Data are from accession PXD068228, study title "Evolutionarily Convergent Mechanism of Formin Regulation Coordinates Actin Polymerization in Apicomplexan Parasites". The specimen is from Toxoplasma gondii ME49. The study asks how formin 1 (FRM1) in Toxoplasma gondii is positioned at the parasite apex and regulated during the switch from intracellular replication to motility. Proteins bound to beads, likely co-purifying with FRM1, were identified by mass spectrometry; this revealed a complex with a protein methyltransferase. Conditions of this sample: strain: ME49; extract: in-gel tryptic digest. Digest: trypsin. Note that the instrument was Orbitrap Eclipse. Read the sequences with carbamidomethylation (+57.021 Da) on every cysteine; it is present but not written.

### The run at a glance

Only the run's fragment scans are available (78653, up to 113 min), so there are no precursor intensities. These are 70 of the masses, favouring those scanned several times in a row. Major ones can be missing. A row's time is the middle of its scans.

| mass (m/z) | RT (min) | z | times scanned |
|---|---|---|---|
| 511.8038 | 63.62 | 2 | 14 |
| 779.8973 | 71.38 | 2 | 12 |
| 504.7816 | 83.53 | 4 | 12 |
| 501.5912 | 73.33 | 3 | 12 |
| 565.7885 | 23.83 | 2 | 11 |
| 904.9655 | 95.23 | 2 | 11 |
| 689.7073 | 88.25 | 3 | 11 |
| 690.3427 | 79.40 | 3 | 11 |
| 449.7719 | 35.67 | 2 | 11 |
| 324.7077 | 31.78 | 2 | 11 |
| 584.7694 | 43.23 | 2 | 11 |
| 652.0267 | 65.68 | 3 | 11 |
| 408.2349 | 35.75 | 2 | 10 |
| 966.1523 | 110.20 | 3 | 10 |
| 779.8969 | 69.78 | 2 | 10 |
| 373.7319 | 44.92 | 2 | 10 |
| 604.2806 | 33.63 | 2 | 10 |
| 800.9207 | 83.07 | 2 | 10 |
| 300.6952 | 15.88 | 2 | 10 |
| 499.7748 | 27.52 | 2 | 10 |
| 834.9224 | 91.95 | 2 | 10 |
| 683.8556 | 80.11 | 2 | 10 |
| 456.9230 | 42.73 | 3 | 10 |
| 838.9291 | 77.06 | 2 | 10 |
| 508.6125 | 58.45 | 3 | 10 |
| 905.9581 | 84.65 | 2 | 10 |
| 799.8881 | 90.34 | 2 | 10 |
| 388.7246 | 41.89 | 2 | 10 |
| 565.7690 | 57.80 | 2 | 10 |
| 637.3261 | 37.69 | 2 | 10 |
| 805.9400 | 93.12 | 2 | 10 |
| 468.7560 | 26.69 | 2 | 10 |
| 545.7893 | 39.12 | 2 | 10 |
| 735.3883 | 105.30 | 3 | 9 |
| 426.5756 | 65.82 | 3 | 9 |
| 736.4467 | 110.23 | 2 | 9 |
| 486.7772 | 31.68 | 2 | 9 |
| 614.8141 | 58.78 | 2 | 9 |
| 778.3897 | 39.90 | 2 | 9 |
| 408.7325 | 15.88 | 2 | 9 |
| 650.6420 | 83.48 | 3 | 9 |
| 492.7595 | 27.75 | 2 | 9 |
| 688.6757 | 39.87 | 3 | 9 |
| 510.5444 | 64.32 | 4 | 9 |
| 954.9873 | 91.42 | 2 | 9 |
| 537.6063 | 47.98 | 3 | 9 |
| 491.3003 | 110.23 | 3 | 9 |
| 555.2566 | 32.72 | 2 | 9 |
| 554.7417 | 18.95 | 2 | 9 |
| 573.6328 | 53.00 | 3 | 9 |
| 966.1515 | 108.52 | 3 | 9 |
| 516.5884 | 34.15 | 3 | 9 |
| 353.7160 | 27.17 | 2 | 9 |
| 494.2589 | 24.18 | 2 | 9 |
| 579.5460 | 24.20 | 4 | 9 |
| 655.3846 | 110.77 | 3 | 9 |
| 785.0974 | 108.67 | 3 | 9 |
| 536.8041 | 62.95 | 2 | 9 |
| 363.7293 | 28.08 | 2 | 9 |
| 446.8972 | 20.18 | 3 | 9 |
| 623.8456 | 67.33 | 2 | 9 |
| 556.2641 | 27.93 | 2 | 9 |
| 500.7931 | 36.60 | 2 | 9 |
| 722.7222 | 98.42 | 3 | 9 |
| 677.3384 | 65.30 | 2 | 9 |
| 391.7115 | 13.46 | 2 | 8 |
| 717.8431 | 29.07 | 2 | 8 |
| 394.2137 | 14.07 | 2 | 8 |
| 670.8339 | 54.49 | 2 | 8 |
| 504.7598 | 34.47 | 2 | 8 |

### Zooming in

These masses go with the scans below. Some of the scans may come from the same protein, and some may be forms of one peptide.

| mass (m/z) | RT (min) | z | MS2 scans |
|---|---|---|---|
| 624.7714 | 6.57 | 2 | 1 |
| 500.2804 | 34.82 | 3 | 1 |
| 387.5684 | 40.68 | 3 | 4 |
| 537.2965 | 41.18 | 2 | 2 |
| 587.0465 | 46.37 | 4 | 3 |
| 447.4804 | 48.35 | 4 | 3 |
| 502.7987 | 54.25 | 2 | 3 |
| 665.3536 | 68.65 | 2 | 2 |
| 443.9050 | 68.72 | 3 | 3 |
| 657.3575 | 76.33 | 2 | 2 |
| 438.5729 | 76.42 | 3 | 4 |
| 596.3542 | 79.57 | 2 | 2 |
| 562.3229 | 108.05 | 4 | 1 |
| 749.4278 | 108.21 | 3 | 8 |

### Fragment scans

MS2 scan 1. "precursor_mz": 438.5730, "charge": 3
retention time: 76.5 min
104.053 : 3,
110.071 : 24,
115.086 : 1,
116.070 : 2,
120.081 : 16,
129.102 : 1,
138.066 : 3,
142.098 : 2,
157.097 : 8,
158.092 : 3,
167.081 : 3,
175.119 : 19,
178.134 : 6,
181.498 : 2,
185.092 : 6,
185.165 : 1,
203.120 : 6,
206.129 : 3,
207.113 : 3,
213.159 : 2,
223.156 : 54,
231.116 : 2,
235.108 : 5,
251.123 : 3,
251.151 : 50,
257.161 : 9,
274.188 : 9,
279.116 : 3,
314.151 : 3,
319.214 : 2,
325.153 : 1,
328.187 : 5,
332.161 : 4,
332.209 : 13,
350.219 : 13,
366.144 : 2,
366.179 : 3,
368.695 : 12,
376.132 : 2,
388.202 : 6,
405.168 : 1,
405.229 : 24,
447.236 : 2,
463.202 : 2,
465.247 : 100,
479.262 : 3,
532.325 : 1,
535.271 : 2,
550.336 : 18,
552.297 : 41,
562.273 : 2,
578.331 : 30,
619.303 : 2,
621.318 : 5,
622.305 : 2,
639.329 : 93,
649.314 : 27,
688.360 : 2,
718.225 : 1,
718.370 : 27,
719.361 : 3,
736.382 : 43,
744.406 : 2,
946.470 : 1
Interpreted peaks:
mz,ion
175.119,y(1) +R
274.188,y(2) +V
405.229,y(3) +M
203.120,y(3)++
552.297,y(4) +F
639.329,y(5) +S
736.382,y(6) +P
368.695,y(6)++
251.151,b(2) +HI
350.219,b(3) +V
465.247,b(4) +D
578.331,b(5) +I
158.092,y(1)-NH3
257.161,y(2)-NH3
388.202,y(3)-NH3
535.271,y(4)-NH3
621.318,y(5)-H2O
622.305,y(5)-NH3
718.370,y(6)-H2O
719.361,y(6)-NH3
332.209,b(3)-H2O
447.236,b(4)-H2O
744.406,b(7)-H2O
223.156,a(2)
550.336,a(5)
157.097,int PS-CO
167.081,int PS-H2O
185.092,int PS
185.165,int IV-CO
207.113,int SF-CO
213.159,int IV
231.116,int MV
235.108,int SF
251.123,int FM-CO
279.116,int FM
314.151,int PSF-H2O
328.187,int IVD
332.161,int PSF
463.202,int PSFM
562.273,int PSFMV
104.053,Imm-M
110.071,Imm-H
120.081,Imm-F
Likeliest peptide: HIVDIPSFMVR 0.99
From: Ribosomal protein RPS9 (TGRH88_062360, A0A7J6JUT1)

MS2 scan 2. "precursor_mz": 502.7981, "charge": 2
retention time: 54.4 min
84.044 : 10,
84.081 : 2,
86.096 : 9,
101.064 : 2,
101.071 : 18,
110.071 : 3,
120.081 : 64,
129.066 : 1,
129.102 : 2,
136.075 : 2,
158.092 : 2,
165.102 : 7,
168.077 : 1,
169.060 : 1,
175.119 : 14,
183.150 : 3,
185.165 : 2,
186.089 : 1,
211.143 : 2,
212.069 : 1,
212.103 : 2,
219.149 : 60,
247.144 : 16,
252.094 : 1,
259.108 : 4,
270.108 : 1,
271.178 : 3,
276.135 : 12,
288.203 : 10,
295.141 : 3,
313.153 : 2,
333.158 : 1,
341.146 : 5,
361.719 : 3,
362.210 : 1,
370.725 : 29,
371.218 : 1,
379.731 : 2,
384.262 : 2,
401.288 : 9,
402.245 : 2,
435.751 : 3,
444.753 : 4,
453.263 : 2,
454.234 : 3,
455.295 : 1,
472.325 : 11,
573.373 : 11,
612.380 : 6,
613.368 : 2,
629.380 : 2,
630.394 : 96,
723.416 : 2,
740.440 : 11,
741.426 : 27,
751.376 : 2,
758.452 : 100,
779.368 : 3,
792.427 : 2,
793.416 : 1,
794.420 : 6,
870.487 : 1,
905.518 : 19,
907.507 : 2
Interpreted peaks:
mz,ion
175.119,y(1) +R
288.203,y(2) +L
401.288,y(3) +L
472.325,y(4) +A
573.373,y(5) +T
630.394,y(6) +G
758.452,y(7) +Q
379.731,y(7)++
905.518,y(8) +F
453.263,y(8)++
247.144,b(2) +VF
158.092,y(1)-NH3
271.178,y(2)-NH3
384.262,y(3)-NH3
455.295,y(4)-NH3
612.380,y(6)-H2O
613.368,y(6)-NH3
740.440,y(7)-H2O
741.426,y(7)-NH3
370.725,y(7)-H2O++
371.218,y(7)-NH3++
444.753,y(8)-NH3++
219.149,a(2)
186.089,int QG
276.135,int FQ
333.158,int FQG
84.044,Imm-Q-NH3
86.096,Imm-L/I
101.071,Imm-Q
120.081,Imm-F
Likeliest peptide: VFQGTALLR 0.99
From: Ribosomal protein RPS9 (TGRH88_062360, A0A7J6JUT1)

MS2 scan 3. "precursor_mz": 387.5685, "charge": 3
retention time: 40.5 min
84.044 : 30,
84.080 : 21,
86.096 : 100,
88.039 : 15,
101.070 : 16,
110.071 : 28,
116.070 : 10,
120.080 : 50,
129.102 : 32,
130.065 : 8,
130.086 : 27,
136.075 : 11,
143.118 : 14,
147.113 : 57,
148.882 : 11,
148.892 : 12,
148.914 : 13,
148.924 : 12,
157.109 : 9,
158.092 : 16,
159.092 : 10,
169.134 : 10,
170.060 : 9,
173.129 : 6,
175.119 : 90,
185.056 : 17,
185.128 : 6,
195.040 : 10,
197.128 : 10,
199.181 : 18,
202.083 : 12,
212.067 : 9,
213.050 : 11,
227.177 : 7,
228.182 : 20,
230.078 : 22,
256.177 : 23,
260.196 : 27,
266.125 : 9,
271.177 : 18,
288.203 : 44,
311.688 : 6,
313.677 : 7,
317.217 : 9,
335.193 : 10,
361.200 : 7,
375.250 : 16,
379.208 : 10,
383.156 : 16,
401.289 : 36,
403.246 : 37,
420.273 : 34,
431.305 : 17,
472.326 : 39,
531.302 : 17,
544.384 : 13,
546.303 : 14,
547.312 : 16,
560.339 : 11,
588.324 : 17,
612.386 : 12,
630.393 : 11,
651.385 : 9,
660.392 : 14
Compared with scan 2, this peptide measures about 156.10 Da heavier. The peaks in common include that scan's y(1), y(2), y(3), y(4) and y(6). Shifted by that mass: that scan's b(2) to 403.246 (b(3) here).
Interpreted peaks:
mz,ion
175.119,y(1) +R
288.203,y(2) +L
401.289,y(3) +L
472.326,y(4) +A
630.393,y(6) +GT
256.177,b(2) +RV
403.246,b(3) +F
531.302,b(4) +Q
588.324,b(5) +G
157.109,y(1)-H2O
158.092,y(1)-NH3
271.177,y(2)-NH3
612.386,y(6)-H2O
120.080,b(2)-NH3++
228.182,a(2)
375.250,a(3)
185.128,int AL
199.181,int LL-CO
227.177,int LL
84.044,Imm-Q-NH3
86.096,Imm-L/I
101.070,Imm-Q
Likeliest peptide: RVFQGTALLR 0.99
From: Ribosomal protein RPS9 (TGRH88_062360, A0A7J6JUT1)

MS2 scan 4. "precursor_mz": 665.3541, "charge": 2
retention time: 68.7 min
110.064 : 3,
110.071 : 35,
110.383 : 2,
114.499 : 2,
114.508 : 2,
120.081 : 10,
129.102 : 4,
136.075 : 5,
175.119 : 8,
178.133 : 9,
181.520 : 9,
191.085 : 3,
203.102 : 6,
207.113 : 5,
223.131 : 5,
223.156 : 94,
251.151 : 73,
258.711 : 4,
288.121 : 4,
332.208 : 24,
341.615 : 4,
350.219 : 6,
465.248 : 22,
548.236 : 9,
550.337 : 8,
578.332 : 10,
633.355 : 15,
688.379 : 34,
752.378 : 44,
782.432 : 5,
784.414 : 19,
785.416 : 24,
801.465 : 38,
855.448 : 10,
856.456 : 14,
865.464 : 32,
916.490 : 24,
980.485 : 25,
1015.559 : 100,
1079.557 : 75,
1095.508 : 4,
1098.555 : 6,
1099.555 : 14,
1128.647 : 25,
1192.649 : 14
Compared with scan 1, the neutral mass is about 16.00 Da heavier. The peaks in common include that scan's b(2), b(3), b(4), b(5) and y(1). Shifted by that mass: scan 1's y(6) to 752.378.
Interpreted peaks:
mz,ion
175.119,y(1) +R
752.378,y(6)
865.464,y(7) +I
980.485,y(8) +D
1079.557,y(9) +V
1192.649,y(10) +I
251.151,b(2) +HI
350.219,b(3) +V
465.248,b(4) +D
578.332,b(5) +I
688.379,y(6)-CH4SO
801.465,y(7)-CH4SO
916.490,y(8)-CH4SO
1015.559,y(9)-CH4SO
1128.647,y(10)-CH4SO
332.208,b(3)-H2O
223.156,a(2)
550.337,a(5)
633.355,p-CH4SO++
110.071,Imm-H
120.081,Imm-F
Likeliest peptide: HIVDIPSFM(ox)VR 0.99
From: Ribosomal protein RPS9 (TGRH88_062360, A0A7J6JUT1)

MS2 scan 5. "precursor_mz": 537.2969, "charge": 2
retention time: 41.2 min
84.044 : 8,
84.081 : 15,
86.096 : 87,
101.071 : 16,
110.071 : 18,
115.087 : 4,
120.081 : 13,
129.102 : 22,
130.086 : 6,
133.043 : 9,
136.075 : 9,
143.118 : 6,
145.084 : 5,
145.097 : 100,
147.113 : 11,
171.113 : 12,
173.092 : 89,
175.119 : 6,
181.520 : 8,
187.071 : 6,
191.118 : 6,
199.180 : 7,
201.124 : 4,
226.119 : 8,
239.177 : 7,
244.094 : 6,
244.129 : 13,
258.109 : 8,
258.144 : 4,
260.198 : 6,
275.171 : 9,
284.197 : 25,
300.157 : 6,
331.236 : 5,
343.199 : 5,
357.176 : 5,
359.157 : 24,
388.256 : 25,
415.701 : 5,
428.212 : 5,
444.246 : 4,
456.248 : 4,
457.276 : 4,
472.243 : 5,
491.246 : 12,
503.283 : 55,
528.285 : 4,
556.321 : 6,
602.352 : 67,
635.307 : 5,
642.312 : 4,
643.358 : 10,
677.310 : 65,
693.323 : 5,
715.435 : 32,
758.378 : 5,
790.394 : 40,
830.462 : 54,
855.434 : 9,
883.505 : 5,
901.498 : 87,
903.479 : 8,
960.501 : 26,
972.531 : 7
Interpreted peaks:
mz,ion
147.113,y(1) +K
275.171,y(2) +Q
491.246,y(4) +SE
677.310,y(6) +GE
790.394,y(7) +L
903.479,y(8) +L
960.501,y(9) +G
171.113,b(2) +LG
284.197,b(3) +L
129.102,y(1)-H2O
130.086,y(1)-NH3
258.144,y(2)-NH3
472.243,y(9)-NH3++
143.118,a(2)
528.285,p-H2O++
300.157,int LGE
84.044,Imm-E-H2O
84.081,Imm-K-NH3
86.096,Imm-L/I
101.071,Imm-Q
Likeliest peptide: LGLLGESEQK 0.99
From: Ribosomal protein RPS9 (TGRH88_062360, A0A7J6JUT1)

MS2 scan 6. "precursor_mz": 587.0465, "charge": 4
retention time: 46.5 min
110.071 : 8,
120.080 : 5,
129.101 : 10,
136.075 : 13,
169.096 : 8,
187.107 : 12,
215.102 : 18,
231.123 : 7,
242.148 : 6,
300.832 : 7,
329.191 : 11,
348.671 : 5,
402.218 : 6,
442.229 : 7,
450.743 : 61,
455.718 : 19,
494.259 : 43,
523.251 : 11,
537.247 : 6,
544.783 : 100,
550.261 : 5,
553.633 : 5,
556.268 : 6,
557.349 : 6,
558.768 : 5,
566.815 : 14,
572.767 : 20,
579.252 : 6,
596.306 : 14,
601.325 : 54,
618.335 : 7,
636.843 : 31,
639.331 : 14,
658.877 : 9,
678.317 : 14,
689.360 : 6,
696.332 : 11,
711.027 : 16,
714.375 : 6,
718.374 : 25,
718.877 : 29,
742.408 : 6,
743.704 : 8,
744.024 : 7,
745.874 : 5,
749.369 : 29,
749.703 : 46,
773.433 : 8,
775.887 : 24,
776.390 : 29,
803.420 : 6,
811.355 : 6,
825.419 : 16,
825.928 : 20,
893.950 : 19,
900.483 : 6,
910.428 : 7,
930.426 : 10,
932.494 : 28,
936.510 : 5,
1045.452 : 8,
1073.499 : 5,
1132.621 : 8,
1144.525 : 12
Interpreted peaks:
mz,ion
329.191,y(3) +PGR
803.420,y(8)
402.218,y(8)++
900.483,y(9) +P
450.743,y(9)++
300.832,y(9)+++
494.259,y(10)++ +S
544.783,y(11)++ +T
601.325,y(12)++ +I
636.843,y(13)++ +A
718.374,y(14)++ +Y
775.887,y(15)++ +D
825.419,y(16)++ +V
893.950,y(17)++ +H
596.306,y(17)+++
711.027,y(20)+++ +SEK
749.369,y(21)+++ +D
215.102,b(2) +VD
696.332,b(6)
348.671,b(6)++
910.428,b(8) +VD
455.718,b(8)++
1073.499,b(9) +Y
537.247,b(9)++
1144.525,b(10) +A
572.767,b(10)++
639.331,y(7)-NH3
442.229,y(9)-NH3++
678.317,b(6)-H2O
187.107,a(2)
110.071,Imm-H
120.080,Imm-F
136.075,Imm-Y
718.877,y(14)++ isotope
749.703,y(21)+++ isotope
776.390,y(15)++ isotope
825.928,y(16)++ isotope
Likeliest peptide: VDSEKHVDYAITSPFGGGRPGR 0.99
From: Ribosomal protein RPS9 (TGRH88_062360, A0A7J6JUT1)

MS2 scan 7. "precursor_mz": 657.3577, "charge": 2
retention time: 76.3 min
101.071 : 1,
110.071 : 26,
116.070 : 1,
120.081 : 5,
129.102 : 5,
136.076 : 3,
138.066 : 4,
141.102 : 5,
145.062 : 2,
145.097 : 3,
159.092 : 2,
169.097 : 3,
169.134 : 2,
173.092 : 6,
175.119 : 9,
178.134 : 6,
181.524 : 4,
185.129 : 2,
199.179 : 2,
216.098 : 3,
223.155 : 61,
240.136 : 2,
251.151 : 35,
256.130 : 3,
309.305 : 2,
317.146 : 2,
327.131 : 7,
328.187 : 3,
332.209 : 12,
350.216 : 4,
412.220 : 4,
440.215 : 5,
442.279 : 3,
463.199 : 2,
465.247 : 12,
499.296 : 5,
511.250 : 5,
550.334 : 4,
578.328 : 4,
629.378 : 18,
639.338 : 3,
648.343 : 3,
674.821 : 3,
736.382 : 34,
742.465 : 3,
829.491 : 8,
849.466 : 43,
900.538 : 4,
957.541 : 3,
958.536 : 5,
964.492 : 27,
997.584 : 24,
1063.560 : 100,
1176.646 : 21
The same neutral mass as scan 1, in a different charge state and at about the same time. Recurring here: that scan's b(2), b(3), b(4), b(5), y(1) and y(6).
Interpreted peaks:
mz,ion
175.119,y(1) +R
736.382,y(6)
849.466,y(7) +I
964.492,y(8) +D
1063.560,y(9) +V
1176.646,y(10) +I
251.151,b(2) +HI
350.216,b(3) +V
465.247,b(4) +D
578.328,b(5) +I
332.209,b(3)-H2O
223.155,a(2)
550.334,a(5)
648.343,p-H2O++
328.187,int IVD
463.199,int PSFM
110.071,Imm-H
120.081,Imm-F
Likeliest peptide: HIVDIPSFMVR 0.99
From: Ribosomal protein RPS9 (TGRH88_062360, A0A7J6JUT1)
Likely also present: TAGSPASLPPFLR, 2+, precursor 657.36. Ions: b(2) 173.092, b(4) 317.146, y(5) 629.378, y(6) 742.465, y(7) 829.491, y(9) 997.584

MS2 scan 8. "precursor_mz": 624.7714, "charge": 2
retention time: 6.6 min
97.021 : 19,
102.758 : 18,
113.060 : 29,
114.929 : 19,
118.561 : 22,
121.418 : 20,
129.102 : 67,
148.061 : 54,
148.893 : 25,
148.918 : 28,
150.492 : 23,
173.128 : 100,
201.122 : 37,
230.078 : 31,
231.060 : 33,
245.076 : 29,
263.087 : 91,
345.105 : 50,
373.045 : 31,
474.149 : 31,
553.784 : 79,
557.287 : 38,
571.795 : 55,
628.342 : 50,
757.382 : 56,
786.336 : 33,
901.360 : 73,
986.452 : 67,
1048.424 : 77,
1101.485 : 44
Interpreted peaks:
mz,ion
148.061,y(1) +E
263.087,y(2) +D
1048.424,y(11)
201.122,b(2) +SL
628.342,b(7)
757.382,b(8) +E
986.452,b(11) +GGD
1101.485,b(12) +D
245.076,y(2)-H2O
474.149,y(5)-H2O
173.128,a(2)
230.078,int GGD
231.060,int DD
345.105,int GGDD
Likeliest peptide: SLKGGNAEGGDDE 0.90
From: Ribosomal protein RPS9 (TGRH88_062360, A0A7J6JUT1)

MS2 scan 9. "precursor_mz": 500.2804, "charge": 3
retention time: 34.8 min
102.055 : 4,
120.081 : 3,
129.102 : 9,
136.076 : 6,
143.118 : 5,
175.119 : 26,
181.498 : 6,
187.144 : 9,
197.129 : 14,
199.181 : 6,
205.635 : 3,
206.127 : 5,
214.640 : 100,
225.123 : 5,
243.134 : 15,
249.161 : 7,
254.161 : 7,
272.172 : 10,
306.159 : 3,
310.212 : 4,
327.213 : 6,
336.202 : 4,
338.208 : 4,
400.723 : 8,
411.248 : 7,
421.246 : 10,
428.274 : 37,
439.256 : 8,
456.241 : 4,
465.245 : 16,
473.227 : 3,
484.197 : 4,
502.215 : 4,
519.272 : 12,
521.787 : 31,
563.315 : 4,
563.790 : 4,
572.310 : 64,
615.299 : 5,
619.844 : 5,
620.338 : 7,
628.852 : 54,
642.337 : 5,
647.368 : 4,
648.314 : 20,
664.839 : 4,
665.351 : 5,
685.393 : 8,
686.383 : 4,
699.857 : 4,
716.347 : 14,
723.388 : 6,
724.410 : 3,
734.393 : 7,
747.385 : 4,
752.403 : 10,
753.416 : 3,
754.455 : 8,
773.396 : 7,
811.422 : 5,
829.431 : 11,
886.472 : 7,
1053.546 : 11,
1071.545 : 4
Interpreted peaks:
mz,ion
175.119,y(1) +R
428.274,y(3) +PR
214.640,y(3)++
336.202,y(5)++ +KD
400.723,y(6)++ +E
465.245,y(7)++ +E
521.787,y(8)++ +L
572.310,y(9)++ +T
628.852,y(10)++ +L
685.393,y(11)++ +L
243.134,b(2) +EL
411.248,y(3)-NH3
206.127,y(3)-NH3++
456.241,y(7)-H2O++
619.844,y(10)-H2O++
620.338,y(10)-NH3++
225.123,b(2)-H2O
338.208,b(3)-H2O
439.256,b(4)-H2O
1053.546,b(9)-H2O
102.055,a(1)
254.161,int PR
473.227,int TLEE
502.215,int EEKD
Likeliest peptide: ELLTLEEKDPRR 0.99
From: Ribosomal protein RPS9 (TGRH88_062360, A0A7J6JUT1)
Likely also present: AVRPPGSSVENVMR, 3+, precursor 500.26. Ions: y(2) 306.159, b(3) 327.213, y(4) 519.272, y(5) 648.314, y(6) 747.385, b(8) 752.403

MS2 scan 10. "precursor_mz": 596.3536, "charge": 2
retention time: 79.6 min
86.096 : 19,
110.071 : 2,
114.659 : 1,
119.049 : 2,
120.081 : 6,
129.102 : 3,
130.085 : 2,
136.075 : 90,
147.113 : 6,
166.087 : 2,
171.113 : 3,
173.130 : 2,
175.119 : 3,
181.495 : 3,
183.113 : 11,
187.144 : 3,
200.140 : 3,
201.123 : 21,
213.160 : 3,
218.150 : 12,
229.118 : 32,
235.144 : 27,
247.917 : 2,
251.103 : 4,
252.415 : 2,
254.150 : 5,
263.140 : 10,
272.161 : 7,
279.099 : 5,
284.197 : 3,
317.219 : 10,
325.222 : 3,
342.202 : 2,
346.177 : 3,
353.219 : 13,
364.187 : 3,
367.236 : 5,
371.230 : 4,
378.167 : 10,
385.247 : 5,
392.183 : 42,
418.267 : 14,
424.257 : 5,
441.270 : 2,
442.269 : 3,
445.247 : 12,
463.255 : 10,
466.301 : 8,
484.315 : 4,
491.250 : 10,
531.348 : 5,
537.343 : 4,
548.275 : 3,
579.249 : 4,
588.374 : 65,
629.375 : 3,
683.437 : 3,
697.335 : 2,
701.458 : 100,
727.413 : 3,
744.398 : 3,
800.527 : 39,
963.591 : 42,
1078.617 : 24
Interpreted peaks:
mz,ion
147.113,y(1) +K
218.150,y(2) +A
317.219,y(3) +V
418.267,y(4) +T
531.348,y(5) +L
588.374,y(6) +G
701.458,y(7) +L
800.527,y(8) +V
963.591,y(9) +Y
1078.617,y(10) +D
229.118,b(2) +LD
392.183,b(3) +Y
491.250,b(4) +V
129.102,y(1)-H2O
130.085,y(1)-NH3
200.140,y(2)-H2O
201.123,a(2)
364.187,a(3)
463.255,a(4)
171.113,int LG
213.160,int VL
235.144,int YV-CO
251.103,int DY-CO
254.150,int GLT-H2O
263.140,int YV
272.161,int GLT
279.099,int DY
284.197,int LGL
371.230,int GLTV
378.167,int DYV
385.247,int LGLT
86.096,Imm-L/I
136.075,Imm-Y
Likeliest peptide: LDYVLGLTVAK 0.99
From: Ribosomal protein RPS9 (TGRH88_062360, A0A7J6JUT1)

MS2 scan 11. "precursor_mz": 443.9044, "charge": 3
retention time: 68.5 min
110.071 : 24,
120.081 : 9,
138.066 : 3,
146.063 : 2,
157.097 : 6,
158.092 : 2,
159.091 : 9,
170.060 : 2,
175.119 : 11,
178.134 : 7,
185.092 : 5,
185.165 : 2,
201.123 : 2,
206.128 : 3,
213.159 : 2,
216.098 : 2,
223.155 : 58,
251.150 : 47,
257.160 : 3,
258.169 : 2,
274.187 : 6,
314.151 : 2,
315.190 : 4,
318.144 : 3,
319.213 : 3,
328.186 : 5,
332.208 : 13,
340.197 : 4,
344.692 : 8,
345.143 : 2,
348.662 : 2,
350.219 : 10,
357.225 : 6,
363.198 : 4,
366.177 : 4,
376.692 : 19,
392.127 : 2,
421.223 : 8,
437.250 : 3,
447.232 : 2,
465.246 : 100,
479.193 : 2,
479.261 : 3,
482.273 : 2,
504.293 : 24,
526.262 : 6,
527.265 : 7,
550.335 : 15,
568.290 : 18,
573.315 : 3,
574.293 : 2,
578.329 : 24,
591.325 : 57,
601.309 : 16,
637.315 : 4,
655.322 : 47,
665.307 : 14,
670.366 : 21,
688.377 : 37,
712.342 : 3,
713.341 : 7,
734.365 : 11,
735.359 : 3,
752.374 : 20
The same neutral mass as scan 4, at another charge and at about the same time. Shared peaks include that scan's b(2), b(3), b(4), b(5), y(1) and y(6).
Interpreted peaks:
mz,ion
175.119,y(1) +R
274.187,y(2) +V
421.223,y(3) +M(ox)
568.290,y(4) +F
655.322,y(5) +S
752.374,y(6) +P
376.692,y(6)++
251.150,b(2) +HI
350.219,b(3) +V
465.246,b(4) +D
578.329,b(5) +I
158.092,y(1)-NH3
257.160,y(2)-NH3
357.225,y(3)-CH4SO
504.293,y(4)-CH4SO
591.325,y(5)-CH4SO
637.315,y(5)-H2O
688.377,y(6)-CH4SO
734.365,y(6)-H2O
344.692,y(6)-CH4SO++
332.208,b(3)-H2O
447.232,b(4)-H2O
223.155,a(2)
437.250,a(4)
550.335,a(5)
157.097,int PS-CO
185.092,int PS
185.165,int IV-CO
213.159,int IV
328.186,int IVD
479.193,int PSFM(ox)
110.071,Imm-H
120.081,Imm-F
Likeliest peptide: HIVDIPSFM(ox)VR 0.99
From: Ribosomal protein RPS9 (TGRH88_062360, A0A7J6JUT1)

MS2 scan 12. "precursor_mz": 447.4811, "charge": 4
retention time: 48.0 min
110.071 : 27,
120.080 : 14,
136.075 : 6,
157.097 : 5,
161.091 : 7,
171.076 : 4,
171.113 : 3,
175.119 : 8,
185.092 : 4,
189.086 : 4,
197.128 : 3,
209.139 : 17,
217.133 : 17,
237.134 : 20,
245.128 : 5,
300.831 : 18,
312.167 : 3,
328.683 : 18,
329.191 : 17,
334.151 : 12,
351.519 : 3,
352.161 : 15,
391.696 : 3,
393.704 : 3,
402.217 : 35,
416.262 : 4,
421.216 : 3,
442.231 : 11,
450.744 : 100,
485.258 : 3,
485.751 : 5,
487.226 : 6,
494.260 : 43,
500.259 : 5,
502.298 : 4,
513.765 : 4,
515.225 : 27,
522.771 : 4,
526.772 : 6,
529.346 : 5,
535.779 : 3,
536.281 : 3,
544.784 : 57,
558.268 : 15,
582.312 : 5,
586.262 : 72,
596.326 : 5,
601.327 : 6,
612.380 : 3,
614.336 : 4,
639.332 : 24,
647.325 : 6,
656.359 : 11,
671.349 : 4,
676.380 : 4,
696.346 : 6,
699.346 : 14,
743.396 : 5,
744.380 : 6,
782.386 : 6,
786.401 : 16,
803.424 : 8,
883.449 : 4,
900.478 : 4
Compared with scan 6, this peptide measures about 558.26 Da lighter. Shared peaks include that scan's y(8), y(8)++, y(9), y(9)++, y(9)+++, y(10)++, y(11)++ and y(12)++. Moved by the same mass: scan 6's b(8) to 352.161 (b(3) here), b(9) to 515.225 (b(4) here), b(10) to 586.262 (b(5) here).
Interpreted peaks:
mz,ion
175.119,y(1) +R
329.191,y(3) +PG
656.359,y(7)
328.683,y(7)++
803.424,y(8) +F
402.217,y(8)++
900.478,y(9) +P
450.744,y(9)++
300.831,y(9)+++
494.260,y(10)++ +S
544.784,y(11)++ +T
601.327,y(12)++ +I
237.134,b(2) +HV
352.161,b(3) +D
515.225,b(4) +Y
586.262,b(5) +A
699.346,b(6) +I
312.167,y(3)-NH3
582.312,y(6)-NH3
639.332,y(7)-NH3
786.401,y(8)-NH3
393.704,y(8)-NH3++
883.449,y(9)-NH3
442.231,y(9)-NH3++
485.258,y(10)-H2O++
485.751,y(10)-NH3++
535.779,y(11)-H2O++
334.151,b(3)-H2O
782.386,b(7)-H2O
391.696,b(7)-H2O++
209.139,a(2)
558.268,a(5)
671.349,a(6)
157.097,int SP-CO
161.091,int TS-CO
171.076,int TS-H2O
185.092,int SP
189.086,int TS
217.133,int PF-CO
245.128,int PF
110.071,Imm-H
120.080,Imm-F
136.075,Imm-Y
536.281,y(11)-H2O++ isotope
Likeliest peptide: HVDYAITSPFGGGRPGR 0.99
From: Ribosomal protein RPS9 (TGRH88_062360, A0A7J6JUT1)

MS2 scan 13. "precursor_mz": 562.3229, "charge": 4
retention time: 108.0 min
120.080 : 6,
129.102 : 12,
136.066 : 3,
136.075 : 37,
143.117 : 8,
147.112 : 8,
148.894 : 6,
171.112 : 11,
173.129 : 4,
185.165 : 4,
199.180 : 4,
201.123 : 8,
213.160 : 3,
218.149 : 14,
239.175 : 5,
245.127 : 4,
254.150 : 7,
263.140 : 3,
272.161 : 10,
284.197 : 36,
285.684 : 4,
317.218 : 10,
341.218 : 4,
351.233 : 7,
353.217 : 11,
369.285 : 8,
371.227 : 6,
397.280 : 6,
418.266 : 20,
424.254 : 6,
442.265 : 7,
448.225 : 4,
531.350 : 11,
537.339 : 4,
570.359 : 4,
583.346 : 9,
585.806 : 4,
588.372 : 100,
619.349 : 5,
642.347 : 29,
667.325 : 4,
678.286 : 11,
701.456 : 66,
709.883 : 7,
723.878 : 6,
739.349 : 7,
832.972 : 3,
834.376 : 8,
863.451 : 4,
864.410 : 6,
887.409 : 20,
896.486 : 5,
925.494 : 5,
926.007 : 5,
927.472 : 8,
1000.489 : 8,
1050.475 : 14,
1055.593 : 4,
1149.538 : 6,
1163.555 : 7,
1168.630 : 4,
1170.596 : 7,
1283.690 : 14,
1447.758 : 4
Compared with scan 10, the neutral mass is about 1054.57 Da heavier. The peaks in common include that scan's y(1), y(2), y(3), y(4), y(5), y(6) and y(7). Moved by the same mass: that scan's b(2) to 1283.690 (b(12) here).
Interpreted peaks:
mz,ion
147.112,y(1) +K
218.149,y(2) +A
317.218,y(3) +V
418.266,y(4) +T
531.350,y(5) +L
588.372,y(6) +G
701.456,y(7) +L
351.233,y(7)++
925.494,y(17)++
171.112,b(2) +LG
284.197,b(3) +L
397.280,b(4) +L
583.346,b(6) +GE
927.472,b(9) +SEQ
1283.690,b(12) +KLD
642.347,b(12)++
723.878,b(13)++ +Y
129.102,y(1)-H2O
201.123,y(2)-NH3
570.359,y(6)-H2O
285.684,y(6)-H2O++
143.117,a(2)
369.285,a(4)
185.165,int VL-CO
213.160,int VL
254.150,int GLT-H2O
263.140,int YV
272.161,int GLT
341.218,int GLLG
371.227,int GLTV
136.075,Imm-Y
Likeliest peptide: LGLLGESEQKLDYVLGLTVAK 0.99
From: Ribosomal protein RPS9 (TGRH88_062360, A0A7J6JUT1)

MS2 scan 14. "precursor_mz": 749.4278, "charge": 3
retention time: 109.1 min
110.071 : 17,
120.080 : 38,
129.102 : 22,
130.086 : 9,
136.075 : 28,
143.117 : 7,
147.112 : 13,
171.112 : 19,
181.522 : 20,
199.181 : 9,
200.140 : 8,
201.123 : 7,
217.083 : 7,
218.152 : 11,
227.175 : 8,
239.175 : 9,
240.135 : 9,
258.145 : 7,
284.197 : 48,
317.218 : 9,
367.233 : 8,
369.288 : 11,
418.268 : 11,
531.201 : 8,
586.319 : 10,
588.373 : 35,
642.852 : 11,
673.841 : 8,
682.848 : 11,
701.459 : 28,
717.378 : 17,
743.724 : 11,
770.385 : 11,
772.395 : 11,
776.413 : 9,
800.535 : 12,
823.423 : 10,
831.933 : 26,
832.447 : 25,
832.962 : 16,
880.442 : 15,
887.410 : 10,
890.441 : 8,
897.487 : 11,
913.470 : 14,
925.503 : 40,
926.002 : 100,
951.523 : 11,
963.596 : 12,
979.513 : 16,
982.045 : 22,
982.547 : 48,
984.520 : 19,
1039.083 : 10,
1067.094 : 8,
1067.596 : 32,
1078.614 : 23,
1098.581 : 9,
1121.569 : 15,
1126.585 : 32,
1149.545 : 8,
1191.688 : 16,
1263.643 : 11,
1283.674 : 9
Same neutral mass as scan 13, at another charge. Shared peaks include scan 13's b(12), y(1), y(2), y(3), y(4), y(6), y(7) and y(17)++.
Interpreted peaks:
mz,ion
147.112,y(1) +K
218.152,y(2) +A
317.218,y(3) +V
418.268,y(4) +T
588.373,y(6) +GL
701.459,y(7) +L
800.535,y(8) +V
963.596,y(9) +Y
1078.614,y(10) +D
1191.688,y(11) +L
925.503,y(17)++
982.045,y(18)++ +L
1067.094,y(20)++ +GL
171.112,b(2) +LG
284.197,b(3) +L
1283.674,b(12)
129.102,y(1)-H2O
130.086,y(1)-NH3
200.140,y(2)-H2O
201.123,y(2)-NH3
143.117,a(2)
136.075,Imm-Y
982.547,y(18)++ isotope
Likeliest peptide: LGLLGESEQKLDYVLGLTVAK 0.99
From: Ribosomal protein RPS9 (TGRH88_062360, A0A7J6JUT1)

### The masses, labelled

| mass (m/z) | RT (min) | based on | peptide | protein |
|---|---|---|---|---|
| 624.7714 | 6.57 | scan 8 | SLKGGNAEGGDDE | Ribosomal protein RPS9 (A0A7J6JUT1) |
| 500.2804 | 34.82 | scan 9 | ELLTLEEKDPRR | Ribosomal protein RPS9 (A0A7J6JUT1) |
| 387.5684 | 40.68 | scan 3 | RVFQGTALLR | Ribosomal protein RPS9 (A0A7J6JUT1) |
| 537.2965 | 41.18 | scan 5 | LGLLGESEQK | Ribosomal protein RPS9 (A0A7J6JUT1) |
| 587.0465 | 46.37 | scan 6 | VDSEKHVDYAITSPFGGGRPGR | Ribosomal protein RPS9 (A0A7J6JUT1) |
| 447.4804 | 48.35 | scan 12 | HVDYAITSPFGGGRPGR | Ribosomal protein RPS9 (A0A7J6JUT1) |
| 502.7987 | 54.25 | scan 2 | VFQGTALLR | Ribosomal protein RPS9 (A0A7J6JUT1) |
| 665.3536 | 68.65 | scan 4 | HIVDIPSFM(ox)VR | Ribosomal protein RPS9 (A0A7J6JUT1) |
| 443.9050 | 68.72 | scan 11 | HIVDIPSFM(ox)VR | Ribosomal protein RPS9 (A0A7J6JUT1) |
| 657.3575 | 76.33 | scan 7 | HIVDIPSFMVR | Ribosomal protein RPS9 (A0A7J6JUT1) |
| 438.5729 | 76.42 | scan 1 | HIVDIPSFMVR | Ribosomal protein RPS9 (A0A7J6JUT1) |
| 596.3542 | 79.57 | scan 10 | LDYVLGLTVAK | Ribosomal protein RPS9 (A0A7J6JUT1) |
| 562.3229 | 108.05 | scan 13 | LGLLGESEQKLDYVLGLTVAK | Ribosomal protein RPS9 (A0A7J6JUT1) |
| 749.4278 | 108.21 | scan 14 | LGLLGESEQKLDYVLGLTVAK | Ribosomal protein RPS9 (A0A7J6JUT1) |

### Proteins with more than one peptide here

- Scans 1, 2, 3, 4, 5, 6, 7, 8, 9, 10, 11, 12, 13 and 14: 10 peptides of Ribosomal protein RPS9 (TGRH88_062360, A0A7J6JUT1). These scans cover residues 58-78, 83-103, 139-171 and 176-188 of its 188 residues.